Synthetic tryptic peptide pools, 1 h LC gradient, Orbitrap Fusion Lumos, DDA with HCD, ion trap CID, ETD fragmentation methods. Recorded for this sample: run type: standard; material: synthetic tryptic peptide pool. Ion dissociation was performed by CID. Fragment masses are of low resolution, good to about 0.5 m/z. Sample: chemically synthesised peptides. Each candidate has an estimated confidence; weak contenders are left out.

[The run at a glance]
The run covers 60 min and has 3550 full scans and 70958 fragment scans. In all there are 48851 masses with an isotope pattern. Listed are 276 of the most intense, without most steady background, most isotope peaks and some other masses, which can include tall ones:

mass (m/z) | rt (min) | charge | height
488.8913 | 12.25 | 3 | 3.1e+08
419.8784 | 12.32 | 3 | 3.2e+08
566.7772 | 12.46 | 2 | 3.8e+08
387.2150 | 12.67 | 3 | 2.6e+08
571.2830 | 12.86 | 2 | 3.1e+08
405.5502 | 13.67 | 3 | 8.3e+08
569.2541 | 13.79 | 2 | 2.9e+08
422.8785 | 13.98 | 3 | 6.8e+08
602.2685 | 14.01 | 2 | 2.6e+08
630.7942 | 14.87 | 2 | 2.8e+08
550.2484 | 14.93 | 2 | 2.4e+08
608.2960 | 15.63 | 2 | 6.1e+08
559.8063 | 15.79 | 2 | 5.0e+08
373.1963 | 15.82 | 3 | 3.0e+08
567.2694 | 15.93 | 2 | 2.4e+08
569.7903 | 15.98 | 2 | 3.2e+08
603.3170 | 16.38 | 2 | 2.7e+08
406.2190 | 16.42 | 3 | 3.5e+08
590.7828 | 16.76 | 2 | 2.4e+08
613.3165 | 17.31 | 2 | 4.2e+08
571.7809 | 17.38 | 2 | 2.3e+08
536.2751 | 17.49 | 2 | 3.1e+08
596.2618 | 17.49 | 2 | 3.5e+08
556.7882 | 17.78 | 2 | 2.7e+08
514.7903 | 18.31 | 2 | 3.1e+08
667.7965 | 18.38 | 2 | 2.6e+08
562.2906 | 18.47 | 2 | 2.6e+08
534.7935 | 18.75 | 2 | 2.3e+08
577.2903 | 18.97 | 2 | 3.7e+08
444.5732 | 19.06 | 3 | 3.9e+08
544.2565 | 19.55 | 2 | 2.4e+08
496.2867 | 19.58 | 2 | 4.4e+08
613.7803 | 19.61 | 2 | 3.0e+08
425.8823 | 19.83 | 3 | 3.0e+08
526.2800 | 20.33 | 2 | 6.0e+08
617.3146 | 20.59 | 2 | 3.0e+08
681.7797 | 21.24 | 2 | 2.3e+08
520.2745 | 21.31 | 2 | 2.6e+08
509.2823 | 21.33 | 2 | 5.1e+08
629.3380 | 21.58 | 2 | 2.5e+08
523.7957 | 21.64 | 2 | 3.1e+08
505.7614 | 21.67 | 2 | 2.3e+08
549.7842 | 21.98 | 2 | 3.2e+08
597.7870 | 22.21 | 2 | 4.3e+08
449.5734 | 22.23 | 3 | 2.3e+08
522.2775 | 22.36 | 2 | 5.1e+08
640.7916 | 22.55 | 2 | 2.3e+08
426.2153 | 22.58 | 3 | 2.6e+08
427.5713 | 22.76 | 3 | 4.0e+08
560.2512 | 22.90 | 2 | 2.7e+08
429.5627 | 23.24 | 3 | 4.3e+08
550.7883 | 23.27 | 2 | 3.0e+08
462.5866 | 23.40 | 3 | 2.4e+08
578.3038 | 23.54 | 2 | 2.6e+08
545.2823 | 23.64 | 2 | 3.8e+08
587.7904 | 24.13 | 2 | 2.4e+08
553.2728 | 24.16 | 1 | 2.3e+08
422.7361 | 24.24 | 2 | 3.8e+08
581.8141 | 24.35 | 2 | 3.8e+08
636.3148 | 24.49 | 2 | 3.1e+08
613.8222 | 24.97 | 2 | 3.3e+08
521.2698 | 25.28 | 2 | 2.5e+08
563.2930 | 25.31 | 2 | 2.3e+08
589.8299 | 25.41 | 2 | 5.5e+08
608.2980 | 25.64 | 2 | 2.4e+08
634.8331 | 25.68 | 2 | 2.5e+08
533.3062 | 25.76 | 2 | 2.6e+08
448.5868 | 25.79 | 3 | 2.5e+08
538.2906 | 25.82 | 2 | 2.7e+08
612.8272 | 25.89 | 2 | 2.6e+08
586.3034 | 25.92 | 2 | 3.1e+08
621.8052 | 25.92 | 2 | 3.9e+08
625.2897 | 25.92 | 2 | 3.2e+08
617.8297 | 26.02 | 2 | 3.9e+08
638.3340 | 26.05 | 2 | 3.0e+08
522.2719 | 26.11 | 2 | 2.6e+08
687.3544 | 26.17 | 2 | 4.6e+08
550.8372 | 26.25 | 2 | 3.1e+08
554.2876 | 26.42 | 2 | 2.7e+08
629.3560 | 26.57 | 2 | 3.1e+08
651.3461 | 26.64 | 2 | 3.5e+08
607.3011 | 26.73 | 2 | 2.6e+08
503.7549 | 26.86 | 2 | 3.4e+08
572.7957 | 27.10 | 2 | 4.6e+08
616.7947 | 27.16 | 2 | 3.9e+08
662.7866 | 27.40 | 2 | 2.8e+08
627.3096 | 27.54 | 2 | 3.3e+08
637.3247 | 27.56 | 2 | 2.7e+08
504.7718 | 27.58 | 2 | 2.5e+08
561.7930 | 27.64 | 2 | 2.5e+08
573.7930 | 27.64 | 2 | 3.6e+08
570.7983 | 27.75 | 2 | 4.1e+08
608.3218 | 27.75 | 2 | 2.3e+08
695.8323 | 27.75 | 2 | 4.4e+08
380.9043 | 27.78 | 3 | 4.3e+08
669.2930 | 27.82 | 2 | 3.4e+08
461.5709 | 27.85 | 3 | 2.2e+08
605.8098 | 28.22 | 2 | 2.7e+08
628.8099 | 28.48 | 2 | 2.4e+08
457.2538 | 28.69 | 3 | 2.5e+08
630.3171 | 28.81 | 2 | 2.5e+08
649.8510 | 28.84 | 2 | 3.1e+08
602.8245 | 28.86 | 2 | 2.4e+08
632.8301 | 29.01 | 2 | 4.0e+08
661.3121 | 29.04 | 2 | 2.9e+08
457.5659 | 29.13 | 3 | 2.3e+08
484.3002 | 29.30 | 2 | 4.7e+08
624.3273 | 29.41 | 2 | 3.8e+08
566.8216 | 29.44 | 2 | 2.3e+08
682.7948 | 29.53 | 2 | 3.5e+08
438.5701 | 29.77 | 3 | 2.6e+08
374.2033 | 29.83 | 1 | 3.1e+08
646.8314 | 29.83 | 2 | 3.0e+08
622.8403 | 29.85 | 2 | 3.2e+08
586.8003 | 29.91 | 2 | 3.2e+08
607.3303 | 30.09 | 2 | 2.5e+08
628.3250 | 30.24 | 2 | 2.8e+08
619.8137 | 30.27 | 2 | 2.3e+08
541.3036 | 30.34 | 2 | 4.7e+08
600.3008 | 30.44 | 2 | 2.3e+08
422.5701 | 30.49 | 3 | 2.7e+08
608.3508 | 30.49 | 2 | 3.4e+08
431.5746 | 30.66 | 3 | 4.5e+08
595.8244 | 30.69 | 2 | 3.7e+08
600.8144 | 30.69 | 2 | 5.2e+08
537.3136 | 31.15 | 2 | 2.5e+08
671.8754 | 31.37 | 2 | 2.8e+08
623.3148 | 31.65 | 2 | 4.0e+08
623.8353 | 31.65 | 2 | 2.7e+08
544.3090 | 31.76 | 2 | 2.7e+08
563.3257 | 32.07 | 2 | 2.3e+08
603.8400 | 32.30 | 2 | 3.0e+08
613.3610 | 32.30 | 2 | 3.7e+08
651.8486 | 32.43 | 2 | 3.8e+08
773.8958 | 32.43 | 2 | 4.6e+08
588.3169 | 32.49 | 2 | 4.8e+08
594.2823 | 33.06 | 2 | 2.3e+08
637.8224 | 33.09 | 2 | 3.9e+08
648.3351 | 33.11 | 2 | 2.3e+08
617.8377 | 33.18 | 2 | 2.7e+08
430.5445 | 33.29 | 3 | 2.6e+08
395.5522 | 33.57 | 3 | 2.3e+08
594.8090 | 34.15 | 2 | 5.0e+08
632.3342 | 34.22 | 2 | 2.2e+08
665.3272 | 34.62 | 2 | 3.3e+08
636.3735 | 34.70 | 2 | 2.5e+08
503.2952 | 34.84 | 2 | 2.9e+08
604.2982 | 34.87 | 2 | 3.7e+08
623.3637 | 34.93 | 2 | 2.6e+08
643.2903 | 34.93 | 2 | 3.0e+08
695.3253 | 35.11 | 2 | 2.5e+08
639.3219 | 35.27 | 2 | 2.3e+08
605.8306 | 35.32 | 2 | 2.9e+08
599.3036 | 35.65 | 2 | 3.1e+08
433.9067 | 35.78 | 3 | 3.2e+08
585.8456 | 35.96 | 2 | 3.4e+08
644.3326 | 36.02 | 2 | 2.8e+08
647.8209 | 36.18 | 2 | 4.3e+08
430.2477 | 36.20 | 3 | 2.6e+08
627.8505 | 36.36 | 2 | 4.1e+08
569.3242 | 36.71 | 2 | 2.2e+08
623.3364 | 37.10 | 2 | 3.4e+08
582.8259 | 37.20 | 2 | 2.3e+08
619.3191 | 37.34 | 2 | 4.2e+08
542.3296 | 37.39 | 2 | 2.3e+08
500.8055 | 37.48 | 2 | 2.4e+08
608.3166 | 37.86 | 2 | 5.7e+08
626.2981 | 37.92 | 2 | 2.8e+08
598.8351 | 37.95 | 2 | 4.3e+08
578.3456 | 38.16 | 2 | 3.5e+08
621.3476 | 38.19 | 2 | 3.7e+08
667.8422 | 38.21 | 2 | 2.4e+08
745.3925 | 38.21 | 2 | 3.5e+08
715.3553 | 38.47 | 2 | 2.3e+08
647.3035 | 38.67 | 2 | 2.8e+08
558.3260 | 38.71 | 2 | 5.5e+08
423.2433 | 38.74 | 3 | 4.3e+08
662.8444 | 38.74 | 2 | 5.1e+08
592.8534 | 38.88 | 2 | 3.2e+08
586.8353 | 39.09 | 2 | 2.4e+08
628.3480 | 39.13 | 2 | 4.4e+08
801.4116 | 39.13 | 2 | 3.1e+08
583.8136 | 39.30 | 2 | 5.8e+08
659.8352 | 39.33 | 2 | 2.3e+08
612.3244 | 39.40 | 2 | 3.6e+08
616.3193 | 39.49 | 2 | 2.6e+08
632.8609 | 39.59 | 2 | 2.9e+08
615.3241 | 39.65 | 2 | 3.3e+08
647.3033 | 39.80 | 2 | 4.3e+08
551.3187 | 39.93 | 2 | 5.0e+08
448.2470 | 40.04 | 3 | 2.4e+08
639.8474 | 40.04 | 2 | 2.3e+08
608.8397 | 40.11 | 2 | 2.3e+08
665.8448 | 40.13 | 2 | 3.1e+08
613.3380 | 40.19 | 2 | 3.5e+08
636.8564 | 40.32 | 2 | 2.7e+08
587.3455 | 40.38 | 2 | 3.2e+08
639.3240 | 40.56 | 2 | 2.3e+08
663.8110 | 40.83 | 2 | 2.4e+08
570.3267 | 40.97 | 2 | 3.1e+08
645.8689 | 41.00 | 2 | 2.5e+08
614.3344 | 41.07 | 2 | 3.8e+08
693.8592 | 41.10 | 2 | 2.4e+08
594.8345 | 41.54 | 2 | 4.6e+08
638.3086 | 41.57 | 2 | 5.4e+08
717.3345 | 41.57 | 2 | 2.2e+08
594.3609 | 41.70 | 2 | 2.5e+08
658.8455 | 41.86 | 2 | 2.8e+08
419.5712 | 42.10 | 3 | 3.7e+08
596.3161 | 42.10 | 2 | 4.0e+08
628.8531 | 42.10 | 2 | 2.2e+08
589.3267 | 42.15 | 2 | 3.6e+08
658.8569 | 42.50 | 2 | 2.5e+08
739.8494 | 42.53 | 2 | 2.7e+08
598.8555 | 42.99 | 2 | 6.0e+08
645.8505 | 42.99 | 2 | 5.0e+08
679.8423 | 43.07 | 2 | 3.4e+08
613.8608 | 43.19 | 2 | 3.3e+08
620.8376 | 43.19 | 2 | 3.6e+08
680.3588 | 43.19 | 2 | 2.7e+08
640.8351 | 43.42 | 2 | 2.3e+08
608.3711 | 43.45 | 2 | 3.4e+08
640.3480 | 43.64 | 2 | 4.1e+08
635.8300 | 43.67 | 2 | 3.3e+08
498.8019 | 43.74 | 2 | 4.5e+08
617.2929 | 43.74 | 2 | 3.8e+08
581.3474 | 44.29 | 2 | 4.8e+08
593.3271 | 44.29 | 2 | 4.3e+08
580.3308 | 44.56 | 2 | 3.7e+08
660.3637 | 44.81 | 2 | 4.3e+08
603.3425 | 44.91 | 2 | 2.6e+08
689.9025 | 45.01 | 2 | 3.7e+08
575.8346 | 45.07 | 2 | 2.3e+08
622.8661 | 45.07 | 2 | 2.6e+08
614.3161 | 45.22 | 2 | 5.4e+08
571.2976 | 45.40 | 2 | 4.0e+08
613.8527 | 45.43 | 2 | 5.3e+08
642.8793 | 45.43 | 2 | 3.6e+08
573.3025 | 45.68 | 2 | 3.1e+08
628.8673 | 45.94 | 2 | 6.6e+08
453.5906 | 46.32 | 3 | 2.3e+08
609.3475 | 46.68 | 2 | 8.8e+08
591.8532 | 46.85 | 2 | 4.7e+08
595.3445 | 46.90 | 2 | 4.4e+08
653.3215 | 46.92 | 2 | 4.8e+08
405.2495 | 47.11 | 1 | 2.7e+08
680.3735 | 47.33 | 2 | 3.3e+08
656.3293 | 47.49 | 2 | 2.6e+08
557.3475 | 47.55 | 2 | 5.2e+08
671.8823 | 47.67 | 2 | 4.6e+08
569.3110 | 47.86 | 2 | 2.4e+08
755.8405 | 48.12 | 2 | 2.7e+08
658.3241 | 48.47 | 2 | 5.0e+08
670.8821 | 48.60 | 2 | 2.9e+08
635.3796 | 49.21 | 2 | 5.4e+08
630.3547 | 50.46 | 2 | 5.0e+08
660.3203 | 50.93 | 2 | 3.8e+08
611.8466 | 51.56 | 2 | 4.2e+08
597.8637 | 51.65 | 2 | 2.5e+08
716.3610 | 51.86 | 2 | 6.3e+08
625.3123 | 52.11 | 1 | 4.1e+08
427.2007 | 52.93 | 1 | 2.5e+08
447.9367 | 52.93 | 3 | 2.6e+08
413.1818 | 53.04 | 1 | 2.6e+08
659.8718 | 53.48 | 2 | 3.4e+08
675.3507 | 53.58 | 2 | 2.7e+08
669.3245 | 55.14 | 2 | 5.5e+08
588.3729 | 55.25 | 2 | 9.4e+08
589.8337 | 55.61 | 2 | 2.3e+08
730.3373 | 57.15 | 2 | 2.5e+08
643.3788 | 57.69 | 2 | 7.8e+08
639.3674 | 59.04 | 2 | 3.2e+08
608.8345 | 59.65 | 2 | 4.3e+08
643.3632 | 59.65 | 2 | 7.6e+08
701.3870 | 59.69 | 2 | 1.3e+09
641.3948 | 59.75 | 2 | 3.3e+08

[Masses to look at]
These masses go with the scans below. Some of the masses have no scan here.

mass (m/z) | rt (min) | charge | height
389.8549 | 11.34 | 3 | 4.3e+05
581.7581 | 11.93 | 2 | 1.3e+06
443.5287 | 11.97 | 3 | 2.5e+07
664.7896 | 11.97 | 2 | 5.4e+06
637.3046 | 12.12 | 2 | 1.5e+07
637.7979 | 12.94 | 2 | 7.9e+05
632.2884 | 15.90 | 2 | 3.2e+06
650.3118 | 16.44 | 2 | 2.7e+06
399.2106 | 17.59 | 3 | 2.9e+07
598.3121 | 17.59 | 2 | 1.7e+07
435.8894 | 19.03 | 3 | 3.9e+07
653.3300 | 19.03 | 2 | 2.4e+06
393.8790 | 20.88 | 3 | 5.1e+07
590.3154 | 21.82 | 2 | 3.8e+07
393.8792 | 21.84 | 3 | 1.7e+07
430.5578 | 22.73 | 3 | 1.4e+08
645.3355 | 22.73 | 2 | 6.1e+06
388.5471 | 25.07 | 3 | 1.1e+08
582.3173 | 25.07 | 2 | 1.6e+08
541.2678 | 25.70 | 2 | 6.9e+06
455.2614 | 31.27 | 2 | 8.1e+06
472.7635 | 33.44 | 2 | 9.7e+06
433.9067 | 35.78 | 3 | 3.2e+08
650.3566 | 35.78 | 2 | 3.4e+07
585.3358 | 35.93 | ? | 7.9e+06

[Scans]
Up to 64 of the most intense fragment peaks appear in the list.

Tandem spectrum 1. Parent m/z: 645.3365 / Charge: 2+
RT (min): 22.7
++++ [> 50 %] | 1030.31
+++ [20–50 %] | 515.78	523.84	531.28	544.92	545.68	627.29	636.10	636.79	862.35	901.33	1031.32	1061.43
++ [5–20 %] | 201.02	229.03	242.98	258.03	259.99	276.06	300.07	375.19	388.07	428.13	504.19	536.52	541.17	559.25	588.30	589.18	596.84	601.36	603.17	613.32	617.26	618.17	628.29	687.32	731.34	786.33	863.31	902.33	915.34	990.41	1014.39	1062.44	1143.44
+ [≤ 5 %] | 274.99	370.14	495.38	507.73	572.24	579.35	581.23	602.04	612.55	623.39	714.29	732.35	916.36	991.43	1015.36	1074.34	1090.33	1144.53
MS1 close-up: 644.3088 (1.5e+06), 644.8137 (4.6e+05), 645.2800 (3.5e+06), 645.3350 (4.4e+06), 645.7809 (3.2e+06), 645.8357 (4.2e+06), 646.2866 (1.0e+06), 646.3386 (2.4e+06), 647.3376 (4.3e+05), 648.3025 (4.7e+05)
Proposed peptide: PMAKMQVEVEK
Chance of being right: 99%
Also possible: none
Annotation: a2 201.02 | b2 229.03 | y2-H2O 258.03 | y2 276.06 | b3 300.07 | y3 375.19 | b4 428.13 | y4 504.19 | y9^2+ or a5 531.28 | b5-H2O 541.17 | b5 559.25 | y10^2+ 596.84 | y5 603.17 | p-H2O^2+ 636.10 | b6 687.32 | y6-NH3 714.29 | y6 731.34 | y6 iso1 732.35 | b7 786.33 | y7 862.35 | y7 iso1 863.31 | b8 915.34 | b8 iso1 916.36 | y8 990.41 | y8 iso1 991.43 | b9 1014.39 | b9 iso1 1015.36 | y9 1061.43 | y9 iso1 1062.44 | b10 1143.44 | b10 iso1 1144.53

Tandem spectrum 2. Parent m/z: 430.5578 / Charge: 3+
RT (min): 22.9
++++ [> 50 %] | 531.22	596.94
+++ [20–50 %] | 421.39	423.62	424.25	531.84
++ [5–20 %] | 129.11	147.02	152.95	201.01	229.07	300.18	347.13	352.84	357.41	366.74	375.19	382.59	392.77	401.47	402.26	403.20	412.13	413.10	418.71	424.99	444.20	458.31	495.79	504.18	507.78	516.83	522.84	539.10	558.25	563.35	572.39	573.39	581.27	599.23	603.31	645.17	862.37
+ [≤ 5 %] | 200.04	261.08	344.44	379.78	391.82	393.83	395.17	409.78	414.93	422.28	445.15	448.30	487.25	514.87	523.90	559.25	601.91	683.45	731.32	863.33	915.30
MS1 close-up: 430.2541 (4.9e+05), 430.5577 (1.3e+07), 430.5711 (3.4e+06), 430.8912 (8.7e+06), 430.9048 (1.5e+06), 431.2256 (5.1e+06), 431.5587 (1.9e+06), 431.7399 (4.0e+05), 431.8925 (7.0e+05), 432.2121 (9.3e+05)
The same neutral mass as scan 1, at another charge and at about the same time. The peaks in common include scan 1's b2, b3, y3, y4, y5, y6, y7 and y10^2+.
Proposed peptide: PMAKMQVEVEK
Chance of being right: 99%
Also possible: none
Annotation: y1-H2O 129.11 | y1 147.02 | a2 201.01 | b2 229.07 | b3 300.18 | y3 375.19 | b8^2+ 458.31 | y8^2+ 495.79 | y4 504.18 | b9^2+ 507.78 | y9^2+ 531.22 | b10^2+ 572.39 | y10^2+ 596.94 | y5 603.31 | y6 731.32 | y7 862.37 | y7 iso1 863.33

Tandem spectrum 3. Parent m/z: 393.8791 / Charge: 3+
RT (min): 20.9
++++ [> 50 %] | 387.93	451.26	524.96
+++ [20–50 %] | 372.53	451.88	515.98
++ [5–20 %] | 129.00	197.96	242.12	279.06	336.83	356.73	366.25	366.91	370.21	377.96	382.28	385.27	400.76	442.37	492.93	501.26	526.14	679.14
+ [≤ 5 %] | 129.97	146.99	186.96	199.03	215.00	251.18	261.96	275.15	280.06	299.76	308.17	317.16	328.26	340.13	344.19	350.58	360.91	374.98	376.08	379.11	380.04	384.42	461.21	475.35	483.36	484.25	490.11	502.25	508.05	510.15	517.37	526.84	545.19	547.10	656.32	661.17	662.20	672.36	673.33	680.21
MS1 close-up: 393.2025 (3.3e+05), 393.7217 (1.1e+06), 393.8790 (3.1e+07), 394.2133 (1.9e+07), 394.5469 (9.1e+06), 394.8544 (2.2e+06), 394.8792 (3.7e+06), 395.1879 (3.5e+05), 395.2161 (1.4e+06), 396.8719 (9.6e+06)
Proposed peptide: MM[Oxidation]TGAGNILKK
Chance of being right: 95%
Also possible: M[Oxidation]MTGAGNILKK (5%)
Annotation (best match): y1 146.99 | y2 275.15 | b2 279.06 | y3-H2O 370.21 | y7^2+ 372.53 | b3 380.04 | p-H2O^3+ 387.93 | y9-H2O^2+ 442.37 | y9^2+ 451.26 | y4 501.26 | b5 508.05 | y10^2+ 524.96 | y6 672.36 | b7 679.14 | b7 iso1 680.21

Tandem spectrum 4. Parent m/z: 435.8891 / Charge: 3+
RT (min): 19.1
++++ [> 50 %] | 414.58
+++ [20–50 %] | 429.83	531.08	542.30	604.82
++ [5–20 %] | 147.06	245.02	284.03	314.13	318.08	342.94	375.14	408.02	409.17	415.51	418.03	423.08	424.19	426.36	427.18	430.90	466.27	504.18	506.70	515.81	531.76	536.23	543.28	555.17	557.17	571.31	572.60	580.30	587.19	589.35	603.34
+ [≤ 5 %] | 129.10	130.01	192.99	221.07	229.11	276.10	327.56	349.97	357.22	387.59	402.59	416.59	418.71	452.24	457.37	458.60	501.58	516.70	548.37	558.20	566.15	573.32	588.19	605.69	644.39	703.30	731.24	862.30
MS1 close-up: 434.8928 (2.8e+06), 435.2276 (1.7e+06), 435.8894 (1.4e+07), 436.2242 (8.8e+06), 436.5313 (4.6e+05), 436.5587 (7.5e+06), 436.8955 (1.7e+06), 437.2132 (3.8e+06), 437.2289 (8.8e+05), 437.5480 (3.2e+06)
Relative to scan 1, the neutral mass is about 15.99 Da heavier. Shared peaks include that scan's y2, y3, y4, y5, y6 and y7. Moved by the same mass, divided by the ion's charge: that scan's b2 to 245.02, b6 to 703.30, y10^2+ to 604.82.
Proposed peptide: PM[Oxidation]AKMQVEVEK
Chance of being right: 90%
Also possible: PMAKM[Oxidation]QVEVEK (5%)
Annotation (best match): y1-H2O 129.10 | y1 147.06 | b2 245.02 | y2 276.10 | y3 375.14 | b4-NH3 427.18 | p-H2O^3+ 429.83 | b8^2+ 466.27 | y4 504.18 | b9-H2O^2+ 506.70 | b9^2+ 515.81 | y9^2+ 531.08 | b10^2+ 580.30 | y5 603.34 | y10^2+ 604.82 | b6 703.30 | y6 731.24 | y7 862.30

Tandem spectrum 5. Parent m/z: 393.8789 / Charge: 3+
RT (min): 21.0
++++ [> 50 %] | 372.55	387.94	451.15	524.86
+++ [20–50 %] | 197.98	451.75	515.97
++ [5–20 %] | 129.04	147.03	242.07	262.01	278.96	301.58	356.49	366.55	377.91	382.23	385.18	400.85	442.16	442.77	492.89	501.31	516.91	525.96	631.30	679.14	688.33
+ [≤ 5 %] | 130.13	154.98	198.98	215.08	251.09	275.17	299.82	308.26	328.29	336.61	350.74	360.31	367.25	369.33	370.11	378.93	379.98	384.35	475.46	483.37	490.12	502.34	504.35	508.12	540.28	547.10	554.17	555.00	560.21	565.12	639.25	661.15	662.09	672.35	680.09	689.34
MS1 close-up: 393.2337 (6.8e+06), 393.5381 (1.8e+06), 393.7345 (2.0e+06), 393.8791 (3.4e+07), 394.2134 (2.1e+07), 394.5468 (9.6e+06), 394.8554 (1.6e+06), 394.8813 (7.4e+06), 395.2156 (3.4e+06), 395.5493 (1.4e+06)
Same precursor as scan 3 and at about the same time. Recurring here: scan 3's b7, y1, y2, y4, y6, y7^2+, y9^2+ and y10^2+.
Proposed peptide: MM[Oxidation]TGAGNILKK
Chance of being right: 90%
Also possible: M[Oxidation]MTGAGNILKK (5%)
Annotation (best match): y1 147.03 | y2 275.17 | b2 278.96 | y6^2+ 336.61 | y7^2+ 372.55 | b3 379.98 | p-H2O^3+ 387.94 | y9^2+ 451.15 | y4 501.31 | y4 iso1 502.34 | b5 508.12 | y10^2+ 524.86 | b6 565.12 | y6 672.35 | b7 679.14 | b7 iso1 680.09

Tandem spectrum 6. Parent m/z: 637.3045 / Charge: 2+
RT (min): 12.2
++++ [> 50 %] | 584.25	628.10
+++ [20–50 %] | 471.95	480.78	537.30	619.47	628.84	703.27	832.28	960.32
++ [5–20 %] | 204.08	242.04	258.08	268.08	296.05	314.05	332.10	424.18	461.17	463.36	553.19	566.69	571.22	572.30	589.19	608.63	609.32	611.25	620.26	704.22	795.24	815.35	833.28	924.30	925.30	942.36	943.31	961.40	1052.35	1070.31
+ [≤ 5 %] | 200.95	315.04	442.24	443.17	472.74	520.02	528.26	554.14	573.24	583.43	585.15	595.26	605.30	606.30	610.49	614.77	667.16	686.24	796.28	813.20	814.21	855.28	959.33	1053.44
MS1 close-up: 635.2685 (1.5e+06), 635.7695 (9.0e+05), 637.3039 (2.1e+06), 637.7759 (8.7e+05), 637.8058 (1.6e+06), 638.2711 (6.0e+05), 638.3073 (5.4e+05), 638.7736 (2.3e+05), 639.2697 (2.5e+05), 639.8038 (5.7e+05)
Proposed peptide: EAIQENQEQGK
Chance of being right: 99%
Also possible: none
Annotation: b2 200.95 | y2 204.08 | b3-H2O 296.05 | b3 314.05 | y3 332.10 | b4-H2O 424.18 | b4 442.24 | y4 461.17 | y8^2+ 480.78 | y9^2+ 537.30 | b5-H2O 553.19 | b5 571.22 | y5 589.19 | p-H2O^2+ 628.10 | b6-H2O 667.16 | y6-NH3 686.24 | y6 703.27 | y6 iso1 704.22 | b7-H2O 795.24 | b7 813.20 | y7-H2O 814.21 | y7-NH3 815.35 | y7 832.28 | y7 iso1 833.28 | b8-H2O 924.30 | y8-NH3 943.31 | y8 960.32 | y8 iso1 961.40 | b9-H2O 1052.35 | b9 1070.31

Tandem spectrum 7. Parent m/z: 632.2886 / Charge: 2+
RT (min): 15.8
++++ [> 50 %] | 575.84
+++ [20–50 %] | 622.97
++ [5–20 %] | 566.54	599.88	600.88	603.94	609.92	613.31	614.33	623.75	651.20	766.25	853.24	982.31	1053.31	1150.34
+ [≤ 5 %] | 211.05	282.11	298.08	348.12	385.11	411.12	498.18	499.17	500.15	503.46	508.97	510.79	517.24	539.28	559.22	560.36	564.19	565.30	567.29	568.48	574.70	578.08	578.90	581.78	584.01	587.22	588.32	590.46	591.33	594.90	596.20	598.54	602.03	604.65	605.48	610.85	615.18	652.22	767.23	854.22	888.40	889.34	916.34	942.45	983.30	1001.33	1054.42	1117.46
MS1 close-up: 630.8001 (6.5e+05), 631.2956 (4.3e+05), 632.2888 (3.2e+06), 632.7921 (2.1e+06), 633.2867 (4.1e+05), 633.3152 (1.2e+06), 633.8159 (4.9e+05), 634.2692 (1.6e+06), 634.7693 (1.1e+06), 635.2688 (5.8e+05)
Proposed peptide: IPAESDSSENSK
Chance of being right: 99%
Also possible: none
Annotation: y3 348.12 | b4 411.12 | b5 498.18 | y5 564.19 | y11^2+ 575.84 | b6 613.31 | p-H2O^2+ 622.97 | y6 651.20 | y6 iso1 652.22 | y7 766.25 | y7 iso1 767.23 | y8 853.24 | y8 iso1 854.22 | b9 916.34 | y9 982.31 | y9 iso1 983.30 | y10 1053.31 | y10 iso1 1054.42 | y11 1150.34

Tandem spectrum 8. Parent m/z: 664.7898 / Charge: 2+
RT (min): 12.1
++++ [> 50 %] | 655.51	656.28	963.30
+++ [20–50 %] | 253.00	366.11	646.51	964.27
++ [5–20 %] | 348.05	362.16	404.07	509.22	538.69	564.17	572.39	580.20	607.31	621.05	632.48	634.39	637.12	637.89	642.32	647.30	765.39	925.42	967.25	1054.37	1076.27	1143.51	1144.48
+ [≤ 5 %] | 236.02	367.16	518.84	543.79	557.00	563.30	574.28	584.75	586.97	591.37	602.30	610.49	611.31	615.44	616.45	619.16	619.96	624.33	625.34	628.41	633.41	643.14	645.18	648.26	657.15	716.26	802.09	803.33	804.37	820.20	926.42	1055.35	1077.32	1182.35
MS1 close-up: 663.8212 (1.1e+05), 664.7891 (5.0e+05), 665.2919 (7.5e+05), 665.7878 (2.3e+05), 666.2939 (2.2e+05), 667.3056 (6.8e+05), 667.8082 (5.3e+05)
Proposed peptide: C[Carbamidomethyl]NEC[Carbamidomethyl]GKAFSQK
Chance of being right: 70%
Also possible: C[Carbamidomethyl]DQC[Carbamidomethyl]GKAFSQK (30%)
Annotation (best match): y3 362.16 | b6-H2O^2+ 366.11 | b3 404.07 | y4 509.22 | y5-NH3 563.30 | b4 564.17 | y5 580.20 | y10^2+ 584.75 | b5 621.05 | p-H2O^2+ 655.51 | y7 765.39 | b7-NH3 803.33 | b7 820.20 | y8 925.42 | y8 iso1 926.42 | b8 967.25 | b9 or y9 1054.37 | b10 1182.35

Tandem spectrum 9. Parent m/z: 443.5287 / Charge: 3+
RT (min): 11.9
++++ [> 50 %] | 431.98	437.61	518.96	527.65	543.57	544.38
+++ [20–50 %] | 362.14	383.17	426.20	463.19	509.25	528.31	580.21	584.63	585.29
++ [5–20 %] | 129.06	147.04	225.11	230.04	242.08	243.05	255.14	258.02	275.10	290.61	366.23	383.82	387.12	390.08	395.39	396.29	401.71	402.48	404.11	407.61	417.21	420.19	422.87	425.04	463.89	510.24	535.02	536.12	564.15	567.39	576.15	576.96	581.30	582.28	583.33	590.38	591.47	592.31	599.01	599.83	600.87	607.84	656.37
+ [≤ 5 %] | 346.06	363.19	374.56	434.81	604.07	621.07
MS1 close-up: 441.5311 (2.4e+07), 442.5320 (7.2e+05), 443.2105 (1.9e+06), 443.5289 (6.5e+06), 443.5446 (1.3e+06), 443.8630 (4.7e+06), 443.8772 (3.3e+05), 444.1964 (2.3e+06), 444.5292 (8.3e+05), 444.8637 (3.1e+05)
Proposed peptide: C[Carbamidomethyl]NEC[Carbamidomethyl]GKAFSQK
Chance of being right: 85%
Also possible: C[Carbamidomethyl]DQC[Carbamidomethyl]GKAFSQK (15%)
Annotation (best match): y1 147.04 | b2-NH3 or y2-NH3 258.02 | y2 275.10 | y5^2+ 290.61 | y3 362.14 | y3 iso1 363.19 | y7^2+ 383.17 | b7-H2O^2+ 401.71 | b3 404.11 | p-H2O^3+ 437.61 | y8^2+ 463.19 | y4 509.25 | y4 iso1 510.24 | b9^2+ or y9^2+ 527.65 | b4 564.15 | y5 580.21 | y5 iso1 581.30 | y10^2+ 584.63 | b5-NH3 604.07 | b5 621.07

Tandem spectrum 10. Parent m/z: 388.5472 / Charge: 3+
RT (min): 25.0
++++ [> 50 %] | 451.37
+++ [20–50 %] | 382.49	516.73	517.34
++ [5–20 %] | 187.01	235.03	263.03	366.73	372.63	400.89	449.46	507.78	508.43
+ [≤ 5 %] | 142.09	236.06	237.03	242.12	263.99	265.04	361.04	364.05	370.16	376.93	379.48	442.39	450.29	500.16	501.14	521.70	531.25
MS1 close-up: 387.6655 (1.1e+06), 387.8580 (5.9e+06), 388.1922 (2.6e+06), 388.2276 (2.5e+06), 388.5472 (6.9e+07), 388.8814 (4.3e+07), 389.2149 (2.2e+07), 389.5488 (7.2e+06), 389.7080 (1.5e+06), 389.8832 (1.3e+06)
Relative to scan 5, this peptide measures about 16.00 Da lighter. The peaks in common include scan 5's y7^2+ and y9^2+. Moved by the same mass, divided by the ion's charge: scan 5's b2 to 263.03, y10^2+ to 516.73.
Proposed peptide: MMTGAGNILKK
Chance of being right: 99%
Also possible: none
Annotation: a2 235.03 | b2 263.03 | y7^2+ 372.63 | y8^2+ 400.89 | y9-H2O^2+ 442.39 | y9^2+ 451.37 | y10-H2O^2+ 507.78 | y10^2+ 516.73

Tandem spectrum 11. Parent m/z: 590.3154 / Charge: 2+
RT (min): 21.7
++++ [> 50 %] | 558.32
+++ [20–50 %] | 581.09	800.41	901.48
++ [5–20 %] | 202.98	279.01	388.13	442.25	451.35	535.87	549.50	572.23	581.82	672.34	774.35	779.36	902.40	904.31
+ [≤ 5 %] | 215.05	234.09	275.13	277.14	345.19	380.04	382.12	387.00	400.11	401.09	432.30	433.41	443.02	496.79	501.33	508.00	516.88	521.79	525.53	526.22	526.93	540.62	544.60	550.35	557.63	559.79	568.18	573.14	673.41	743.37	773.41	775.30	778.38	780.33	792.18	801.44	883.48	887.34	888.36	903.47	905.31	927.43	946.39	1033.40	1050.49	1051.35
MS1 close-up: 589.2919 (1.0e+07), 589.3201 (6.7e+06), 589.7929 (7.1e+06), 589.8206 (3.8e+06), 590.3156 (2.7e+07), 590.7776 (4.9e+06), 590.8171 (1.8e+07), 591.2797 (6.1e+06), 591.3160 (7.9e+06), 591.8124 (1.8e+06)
The same neutral mass as scan 3, in a different charge state. A modification may sit on another residue here, which would move the fragments between the two sites. Shared peaks include that scan's b2, b3, y2, y4, y6 and y9^2+.
Proposed peptide: M[Oxidation]MTGAGNILKK
Chance of being right: 90%
Also possible: MM[Oxidation]TGAGNILKK (5%)
Annotation (best match): y2 275.13 | b2 279.01 | b3 380.04 | y3 388.13 | y9-H2O^2+ 442.25 | y9^2+ 451.35 | y4 501.33 | p-H2O^2+ 581.09 | y6 672.34 | y6 iso1 673.41 | y7 743.37 | b8-H2O 774.35 | b8 792.18 | y8 800.41 | y8 iso1 801.44 | y9-H2O 883.48 | b9-H2O 887.34 | b9-NH3 888.36 | y9 901.48 | y9 iso1 902.40 | b9 905.31 | b10 1033.40

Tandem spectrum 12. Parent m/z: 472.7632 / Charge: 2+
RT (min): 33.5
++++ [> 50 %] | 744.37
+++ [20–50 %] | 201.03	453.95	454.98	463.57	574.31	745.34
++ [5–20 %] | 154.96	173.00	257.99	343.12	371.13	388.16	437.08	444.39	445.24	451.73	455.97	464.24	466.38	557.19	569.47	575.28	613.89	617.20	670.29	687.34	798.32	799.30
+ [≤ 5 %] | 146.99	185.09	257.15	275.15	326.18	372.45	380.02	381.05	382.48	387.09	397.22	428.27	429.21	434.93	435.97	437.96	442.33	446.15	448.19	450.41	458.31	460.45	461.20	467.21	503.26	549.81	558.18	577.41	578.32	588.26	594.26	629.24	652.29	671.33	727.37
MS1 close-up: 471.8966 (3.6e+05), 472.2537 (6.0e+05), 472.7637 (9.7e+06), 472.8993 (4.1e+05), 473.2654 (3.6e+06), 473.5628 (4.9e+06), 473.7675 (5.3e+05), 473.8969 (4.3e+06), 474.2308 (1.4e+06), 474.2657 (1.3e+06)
Proposed peptide: AEGLWLQK
Chance of being right: 99%
Also possible: none
Annotation: y1 146.99 | a2 173.00 | b2 201.03 | y2-H2O 257.15 | b3 257.99 | y2 275.15 | a4 343.12 | b4 371.13 | y3 388.16 | p-H2O^2+ 463.57 | b5 557.19 | b5 iso1 558.18 | y4 574.31 | y4 iso1 575.28 | b6-H2O 652.29 | y5 687.34 | y6-NH3 727.37 | y6 744.37 | y6 iso1 745.34 | b7 798.32 | b7 iso1 799.30

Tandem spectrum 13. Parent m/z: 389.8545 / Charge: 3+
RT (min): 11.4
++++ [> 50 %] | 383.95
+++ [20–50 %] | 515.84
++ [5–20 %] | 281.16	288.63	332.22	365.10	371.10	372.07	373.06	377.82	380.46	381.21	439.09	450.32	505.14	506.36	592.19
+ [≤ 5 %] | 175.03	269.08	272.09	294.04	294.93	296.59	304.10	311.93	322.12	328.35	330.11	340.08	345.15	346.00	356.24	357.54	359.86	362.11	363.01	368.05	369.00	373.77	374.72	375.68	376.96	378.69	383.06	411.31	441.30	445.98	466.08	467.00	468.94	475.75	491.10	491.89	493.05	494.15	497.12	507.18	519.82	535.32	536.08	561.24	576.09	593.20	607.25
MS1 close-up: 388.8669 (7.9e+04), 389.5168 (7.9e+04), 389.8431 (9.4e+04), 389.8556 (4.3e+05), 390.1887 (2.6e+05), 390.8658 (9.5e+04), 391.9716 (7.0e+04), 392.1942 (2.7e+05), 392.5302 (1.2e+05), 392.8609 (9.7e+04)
Proposed peptide: HMAVHSC[Carbamidomethyl]VAR
Chance of being right: 99%
Also possible: none
Annotation: y1 175.03 | b2 269.08 | b5^2+ 288.63 | b3 340.08 | y3 345.15 | p-H2O^3+ 383.95 | b4 439.09 | y4 505.14 | y9^2+ 515.84 | y5 592.19 | y5 iso1 593.20

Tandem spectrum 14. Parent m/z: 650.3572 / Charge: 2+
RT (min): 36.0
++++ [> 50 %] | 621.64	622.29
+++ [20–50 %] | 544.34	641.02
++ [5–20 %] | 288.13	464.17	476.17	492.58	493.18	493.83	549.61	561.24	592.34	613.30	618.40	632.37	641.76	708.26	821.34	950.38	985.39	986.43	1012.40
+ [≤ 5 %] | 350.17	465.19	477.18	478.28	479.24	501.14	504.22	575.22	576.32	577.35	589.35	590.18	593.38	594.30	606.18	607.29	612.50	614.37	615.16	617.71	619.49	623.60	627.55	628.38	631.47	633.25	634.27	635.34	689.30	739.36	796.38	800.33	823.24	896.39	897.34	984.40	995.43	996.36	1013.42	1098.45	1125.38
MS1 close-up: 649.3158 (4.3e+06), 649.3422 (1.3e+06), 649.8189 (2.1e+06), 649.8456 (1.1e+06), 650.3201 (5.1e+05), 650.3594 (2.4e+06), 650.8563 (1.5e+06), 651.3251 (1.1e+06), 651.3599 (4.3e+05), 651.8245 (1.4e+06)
Proposed peptide: VLHELFGTDIR
Chance of being right: 99%
Also possible: none
Annotation: y2 288.13 | b3 350.17 | b4 479.24 | y4 504.22 | y9^2+ 544.34 | y5 561.24 | b5 592.34 | b5 iso1 593.38 | p-H2O^2+ 641.02 | y6 708.26 | b6 739.36 | b7 796.38 | y7 821.34 | y8 950.38 | a9 984.40 | b9 1012.40 | b9 iso1 1013.42

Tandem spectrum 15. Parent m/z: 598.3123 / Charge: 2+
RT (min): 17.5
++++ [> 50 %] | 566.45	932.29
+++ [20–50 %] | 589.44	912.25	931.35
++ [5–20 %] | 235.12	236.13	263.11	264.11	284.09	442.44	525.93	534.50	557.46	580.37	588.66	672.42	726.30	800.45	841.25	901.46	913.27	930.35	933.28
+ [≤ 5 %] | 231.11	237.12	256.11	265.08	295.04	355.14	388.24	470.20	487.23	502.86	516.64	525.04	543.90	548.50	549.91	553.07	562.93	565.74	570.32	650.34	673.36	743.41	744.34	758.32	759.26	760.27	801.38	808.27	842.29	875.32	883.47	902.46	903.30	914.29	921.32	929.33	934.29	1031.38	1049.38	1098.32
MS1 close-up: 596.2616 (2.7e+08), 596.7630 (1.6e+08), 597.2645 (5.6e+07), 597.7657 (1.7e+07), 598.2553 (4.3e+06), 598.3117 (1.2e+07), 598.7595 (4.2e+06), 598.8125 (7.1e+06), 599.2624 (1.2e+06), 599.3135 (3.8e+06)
Compared with scan 11, the neutral mass is about 15.99 Da heavier. Recurring here: that scan's y3, y6, y7, y8 and y9. Moved by the same mass: that scan's b2 to 295.04, b8 to 808.27, b9 to 921.32, b10 to 1049.38.
Proposed peptide: M[Oxidation]M[Oxidation]TGAGNILKK
Chance of being right: 90%
Also possible: none
Annotation: b2 295.04 | y3 388.24 | p-H2O^2+ 589.44 | y6 672.42 | y6 iso1 673.36 | y7 743.41 | y8 800.45 | y8 iso1 801.38 | b8 808.27 | y9-H2O 883.47 | y9 901.46 | y9 iso1 902.46 | b9 921.32 | b10 1049.38

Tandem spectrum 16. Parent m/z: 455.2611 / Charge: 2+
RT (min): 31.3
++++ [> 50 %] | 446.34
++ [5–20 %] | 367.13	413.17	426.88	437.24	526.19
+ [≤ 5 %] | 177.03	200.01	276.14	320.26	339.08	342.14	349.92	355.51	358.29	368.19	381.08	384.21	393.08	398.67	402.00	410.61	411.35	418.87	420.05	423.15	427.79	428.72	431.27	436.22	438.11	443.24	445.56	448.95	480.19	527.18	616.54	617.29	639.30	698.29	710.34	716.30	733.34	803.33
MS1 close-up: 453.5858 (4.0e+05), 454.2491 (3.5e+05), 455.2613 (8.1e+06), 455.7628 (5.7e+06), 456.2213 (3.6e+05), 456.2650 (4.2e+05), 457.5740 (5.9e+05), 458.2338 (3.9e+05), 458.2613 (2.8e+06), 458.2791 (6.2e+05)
Proposed peptide: QAALLHVSA
Chance of being right: 99%
Also possible: none
Annotation: b4-NH3 367.13 | b4-NH3 iso1 368.19 | y4 413.17 | p-H2O^2+ 446.34 | b5-NH3 480.19 | y5 526.19 | y5 iso1 527.18 | y7 710.34 | b7-NH3 716.30 | b8-NH3 803.33

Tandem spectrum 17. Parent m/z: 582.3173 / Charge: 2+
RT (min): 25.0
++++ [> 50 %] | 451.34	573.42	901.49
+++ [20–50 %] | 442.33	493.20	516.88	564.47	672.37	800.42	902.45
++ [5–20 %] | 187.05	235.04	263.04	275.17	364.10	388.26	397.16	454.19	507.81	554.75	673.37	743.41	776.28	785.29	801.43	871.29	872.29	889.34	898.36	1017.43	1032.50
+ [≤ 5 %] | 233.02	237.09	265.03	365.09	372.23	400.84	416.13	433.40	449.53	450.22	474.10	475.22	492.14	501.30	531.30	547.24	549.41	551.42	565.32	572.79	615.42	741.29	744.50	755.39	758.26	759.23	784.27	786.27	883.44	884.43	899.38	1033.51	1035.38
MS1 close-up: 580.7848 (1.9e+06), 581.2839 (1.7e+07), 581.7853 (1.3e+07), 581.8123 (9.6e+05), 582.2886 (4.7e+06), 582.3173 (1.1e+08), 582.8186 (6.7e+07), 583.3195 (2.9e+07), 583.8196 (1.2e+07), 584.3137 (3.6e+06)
The same neutral mass as scan 10, in a different charge state and at about the same time. Shared peaks include scan 10's b2, y7^2+, y8^2+, y9^2+ and y10^2+.
Proposed peptide: MMTGAGNILKK
Chance of being right: 99%
Also possible: none
Annotation: a2 235.04 | b2 263.04 | y2 275.17 | b3 364.10 | b3 iso1 365.09 | y7^2+ 372.23 | y3 388.26 | y8^2+ 400.84 | y9-H2O^2+ 442.33 | y9^2+ 451.34 | b5-H2O 474.10 | b5 492.14 | y4 501.30 | y10^2+ 516.88 | p-H2O^2+ 573.42 | y5 615.42 | y6 672.37 | y6 iso1 673.37 | y7 743.41 | y7 iso1 744.50 | b8-H2O 758.26 | b8 776.28 | y8 800.42 | y8 iso1 801.43 | b9-H2O 871.29 | y9-H2O 883.44 | b9 889.34 | y9 901.49 | y9 iso1 902.45 | b10 1017.43 | y10 1032.50 | y10 iso1 1033.51

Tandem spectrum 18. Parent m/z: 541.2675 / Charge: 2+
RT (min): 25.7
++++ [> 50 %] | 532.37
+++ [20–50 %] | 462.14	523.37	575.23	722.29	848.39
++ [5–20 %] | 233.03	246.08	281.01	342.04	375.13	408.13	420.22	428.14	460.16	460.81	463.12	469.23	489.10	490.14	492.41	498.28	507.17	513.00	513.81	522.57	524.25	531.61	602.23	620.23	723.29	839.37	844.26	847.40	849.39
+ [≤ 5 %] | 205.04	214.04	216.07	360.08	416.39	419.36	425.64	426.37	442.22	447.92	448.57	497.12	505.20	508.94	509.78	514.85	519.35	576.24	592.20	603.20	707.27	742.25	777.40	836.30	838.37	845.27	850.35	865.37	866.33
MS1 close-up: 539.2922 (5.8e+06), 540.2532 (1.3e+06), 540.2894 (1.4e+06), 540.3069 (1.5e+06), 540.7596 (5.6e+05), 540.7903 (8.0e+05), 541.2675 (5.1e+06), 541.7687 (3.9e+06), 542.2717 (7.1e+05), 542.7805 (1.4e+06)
Proposed peptide: SGSQFLSEAR
Chance of being right: 99%
Also possible: none
Annotation: b3-H2O 214.04 | y2 246.08 | b4-H2O 342.04 | b4 360.08 | y3 375.13 | y8-H2O^2+ 460.16 | y4 462.14 | y4 iso1 463.12 | y8^2+ 469.23 | b5-H2O 489.10 | b5 507.17 | p-H2O^2+ 532.37 | y5 575.23 | y5 iso1 576.24 | a6 592.20 | b6-H2O 602.23 | b6 620.23 | b7 707.27 | y6 722.29 | y6 iso1 723.29 | b8 836.30

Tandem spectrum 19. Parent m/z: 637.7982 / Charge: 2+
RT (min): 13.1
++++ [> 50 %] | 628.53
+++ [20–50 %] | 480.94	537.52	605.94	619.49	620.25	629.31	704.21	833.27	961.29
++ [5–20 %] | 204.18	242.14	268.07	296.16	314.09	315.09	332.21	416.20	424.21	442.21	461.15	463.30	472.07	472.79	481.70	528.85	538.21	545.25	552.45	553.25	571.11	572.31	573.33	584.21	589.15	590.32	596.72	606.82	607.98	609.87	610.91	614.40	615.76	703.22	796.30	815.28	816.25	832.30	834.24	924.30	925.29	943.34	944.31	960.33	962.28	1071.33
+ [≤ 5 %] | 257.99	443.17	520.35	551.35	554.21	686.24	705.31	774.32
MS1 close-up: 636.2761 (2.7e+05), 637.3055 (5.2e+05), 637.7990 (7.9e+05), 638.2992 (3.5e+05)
Compared with scan 6, this peptide measures about 0.99 Da heavier. The peaks in common include that scan's b4, b5, y2, y3, y4, y5 and y9^2+.
Proposed peptide: EAIQEN[Deamidated]QEQGK
Chance of being right: 95%
Also possible: none
Annotation: y2 204.18 | b3-H2O 296.16 | y3 332.21 | b4-H2O 424.21 | b4 442.21 | y4 461.15 | y9-H2O^2+ 528.85 | y9^2+ 537.52 | b5-H2O 553.25 | b5 571.11 | y10^2+ 573.33 | y5 589.15 | y5 iso1 590.32 | p-H2O^2+ 628.53 | y6 704.21 | y6 iso1 705.31 | b7-H2O 796.30 | y7-H2O 815.28 | y7 833.27 | y7 iso1 834.24 | b8-H2O 925.29 | y8-NH3 944.31 | y8 961.29 | y8 iso1 962.28 | b9 1071.33

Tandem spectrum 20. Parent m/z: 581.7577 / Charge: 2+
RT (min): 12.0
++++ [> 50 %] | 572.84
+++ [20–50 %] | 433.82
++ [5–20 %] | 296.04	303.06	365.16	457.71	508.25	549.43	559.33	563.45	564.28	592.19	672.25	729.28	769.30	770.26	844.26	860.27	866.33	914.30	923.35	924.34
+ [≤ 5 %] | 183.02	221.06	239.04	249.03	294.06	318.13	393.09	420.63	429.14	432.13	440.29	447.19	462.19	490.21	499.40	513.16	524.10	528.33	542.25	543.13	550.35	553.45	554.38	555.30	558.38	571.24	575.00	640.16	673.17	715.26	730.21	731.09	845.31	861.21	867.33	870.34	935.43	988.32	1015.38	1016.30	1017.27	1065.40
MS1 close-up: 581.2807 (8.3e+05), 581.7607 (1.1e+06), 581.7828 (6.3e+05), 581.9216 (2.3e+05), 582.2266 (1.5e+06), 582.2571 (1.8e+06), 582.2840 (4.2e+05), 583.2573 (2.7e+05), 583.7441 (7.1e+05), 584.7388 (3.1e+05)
Proposed peptide: FTGQHC[Carbamidomethyl]EQR
Chance of being right: 99%
Also possible: none
Annotation: a2 221.06 | b2 249.03 | y2 303.06 | y6^2+ 429.14 | y3 432.13 | y7^2+ 457.71 | y8^2+ 508.25 | b5 571.24 | p-H2O^2+ 572.84 | y4 592.19 | y5 729.28 | y5 iso1 730.21 | b7 860.27 | b7 iso1 861.21 | y7 914.30 | b8 988.32 | y8 1015.38

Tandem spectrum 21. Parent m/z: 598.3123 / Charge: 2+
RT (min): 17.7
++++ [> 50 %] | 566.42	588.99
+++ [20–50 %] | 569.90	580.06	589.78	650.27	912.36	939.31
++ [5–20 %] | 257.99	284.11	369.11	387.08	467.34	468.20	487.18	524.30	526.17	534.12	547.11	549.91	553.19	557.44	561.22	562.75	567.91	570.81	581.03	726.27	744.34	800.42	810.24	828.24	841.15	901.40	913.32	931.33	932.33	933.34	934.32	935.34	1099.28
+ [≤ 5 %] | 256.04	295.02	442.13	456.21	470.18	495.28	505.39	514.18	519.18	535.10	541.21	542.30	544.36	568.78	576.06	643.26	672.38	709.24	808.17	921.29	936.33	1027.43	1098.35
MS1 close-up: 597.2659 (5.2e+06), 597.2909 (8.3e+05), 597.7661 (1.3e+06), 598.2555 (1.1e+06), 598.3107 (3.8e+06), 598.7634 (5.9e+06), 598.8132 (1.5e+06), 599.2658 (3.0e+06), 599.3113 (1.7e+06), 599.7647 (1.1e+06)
Same precursor as scan 15 and at about the same time. Shared peaks include scan 15's b2, b8, b9, y6, y8 and y9.
Proposed peptide: M[Oxidation]M[Oxidation]TGAGNILKK
Chance of being right: 95%
Also possible: none
Annotation: b2 295.02 | b5 524.30 | a6 553.19 | p-H2O^2+ 588.99 | y6 672.38 | y8 800.42 | b8 808.17 | y9 901.40 | b9 921.29

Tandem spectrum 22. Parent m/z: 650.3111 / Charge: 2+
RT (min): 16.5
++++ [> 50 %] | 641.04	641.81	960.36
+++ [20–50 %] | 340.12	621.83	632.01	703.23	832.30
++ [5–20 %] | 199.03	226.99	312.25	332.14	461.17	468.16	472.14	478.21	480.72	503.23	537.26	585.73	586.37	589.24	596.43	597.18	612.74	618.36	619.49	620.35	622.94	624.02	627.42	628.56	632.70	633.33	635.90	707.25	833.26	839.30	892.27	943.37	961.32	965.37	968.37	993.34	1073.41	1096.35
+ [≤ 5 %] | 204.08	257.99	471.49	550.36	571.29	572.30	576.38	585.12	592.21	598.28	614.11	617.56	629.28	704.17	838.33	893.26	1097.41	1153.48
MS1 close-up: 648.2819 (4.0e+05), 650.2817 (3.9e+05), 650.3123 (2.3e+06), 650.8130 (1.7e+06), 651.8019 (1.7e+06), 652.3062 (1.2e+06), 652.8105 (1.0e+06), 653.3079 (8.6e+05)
Against scan 6, this peptide measures about 26.01 Da heavier. Recurring here: scan 6's y3, y4, y5, y6, y7, y8, y8^2+ and y9^2+. Shifted by that mass: scan 6's b2 to 226.99, b3 to 340.12, b4 to 468.16, b5 to 597.18, b7 to 839.30.
Proposed peptide: [Delta:H(2)C(2)]-EAIQENQEQGK
Chance of being right: 80%
Also possible: none
Annotation: a2 199.03 | y2 204.08 | b2 226.99 | a3 312.25 | y3 332.14 | b3 340.12 | y4 461.17 | b4 468.16 | y8^2+ 480.72 | y9^2+ 537.26 | y5-H2O 571.29 | y5 589.24 | b5 597.18 | b5 iso1 598.28 | p-H2O^2+ 641.04 | y6 703.23 | y6 iso1 704.17 | y7 832.30 | y7 iso1 833.26 | b7 839.30 | y8-NH3 943.37 | y8 960.36 | y8 iso1 961.32 | b8 968.37 | y9 1073.41 | b9 1096.35 | b9 iso1 1097.41 | b10 1153.48

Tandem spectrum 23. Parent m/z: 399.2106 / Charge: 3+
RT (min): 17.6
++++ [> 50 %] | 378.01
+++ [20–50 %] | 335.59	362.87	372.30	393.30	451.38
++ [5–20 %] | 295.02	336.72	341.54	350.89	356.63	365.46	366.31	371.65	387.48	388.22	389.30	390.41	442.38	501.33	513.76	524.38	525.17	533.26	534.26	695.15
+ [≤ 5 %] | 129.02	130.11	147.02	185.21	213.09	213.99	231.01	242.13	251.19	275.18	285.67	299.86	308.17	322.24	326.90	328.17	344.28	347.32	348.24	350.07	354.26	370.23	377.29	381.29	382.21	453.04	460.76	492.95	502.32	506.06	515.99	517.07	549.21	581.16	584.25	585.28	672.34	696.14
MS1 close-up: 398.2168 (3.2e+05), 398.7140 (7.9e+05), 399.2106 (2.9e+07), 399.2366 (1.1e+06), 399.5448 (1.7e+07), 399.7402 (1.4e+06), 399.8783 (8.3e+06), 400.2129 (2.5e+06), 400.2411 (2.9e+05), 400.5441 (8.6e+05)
Against scan 11, the neutral mass is about 15.99 Da heavier. Recurring here: scan 11's y2, y3, y4 and y9^2+. Shifted by that mass: scan 11's b2 to 295.02.
Proposed peptide: M[Oxidation]M[Oxidation]TGAGNILKK
Chance of being right: 99%
Also possible: none
Annotation: y1 147.02 | y2 275.18 | b2 295.02 | y5^2+ 308.17 | y7^2+ 372.30 | b3-H2O 378.01 | y3 388.22 | y3 iso1 389.30 | p-H2O^3+ 393.30 | y9^2+ 451.38 | b4 453.04 | y4 501.33 | y4 iso1 502.32 | b6 581.16 | b7 695.15 | b7 iso1 696.14

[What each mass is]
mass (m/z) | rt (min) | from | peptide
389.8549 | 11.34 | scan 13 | HMAVHSC[Carbamidomethyl]VAR
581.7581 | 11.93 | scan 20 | FTGQHC[Carbamidomethyl]EQR
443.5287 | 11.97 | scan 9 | C[Carbamidomethyl]NEC[Carbamidomethyl]GKAFSQK
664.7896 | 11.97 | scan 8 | C[Carbamidomethyl]NEC[Carbamidomethyl]GKAFSQK (uncertain)
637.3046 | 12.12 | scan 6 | EAIQENQEQGK
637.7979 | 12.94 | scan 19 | EAIQEN[Deamidated]QEQGK
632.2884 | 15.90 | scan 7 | IPAESDSSENSK
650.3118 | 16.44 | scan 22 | [Delta:H(2)C(2)]-EAIQENQEQGK (uncertain)
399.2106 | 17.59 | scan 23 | M[Oxidation]M[Oxidation]TGAGNILKK
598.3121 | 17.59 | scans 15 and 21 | M[Oxidation]M[Oxidation]TGAGNILKK
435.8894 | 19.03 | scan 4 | PM[Oxidation]AKMQVEVEK (site uncertain)
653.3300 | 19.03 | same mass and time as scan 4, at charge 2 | PM[Oxidation]AKMQVEVEK (site uncertain)
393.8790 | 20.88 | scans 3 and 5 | MM[Oxidation]TGAGNILKK (site uncertain)
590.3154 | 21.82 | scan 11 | M[Oxidation]MTGAGNILKK (site uncertain)
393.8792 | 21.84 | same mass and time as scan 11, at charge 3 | M[Oxidation]MTGAGNILKK (site uncertain)
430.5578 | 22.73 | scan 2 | PMAKMQVEVEK
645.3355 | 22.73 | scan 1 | PMAKMQVEVEK
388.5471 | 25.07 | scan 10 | MMTGAGNILKK
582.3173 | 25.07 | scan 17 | MMTGAGNILKK
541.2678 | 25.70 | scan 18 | SGSQFLSEAR
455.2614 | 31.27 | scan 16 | QAALLHVSA
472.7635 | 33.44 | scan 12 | AEGLWLQK
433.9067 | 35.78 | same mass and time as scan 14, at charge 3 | VLHELFGTDIR
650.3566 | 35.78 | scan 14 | VLHELFGTDIR
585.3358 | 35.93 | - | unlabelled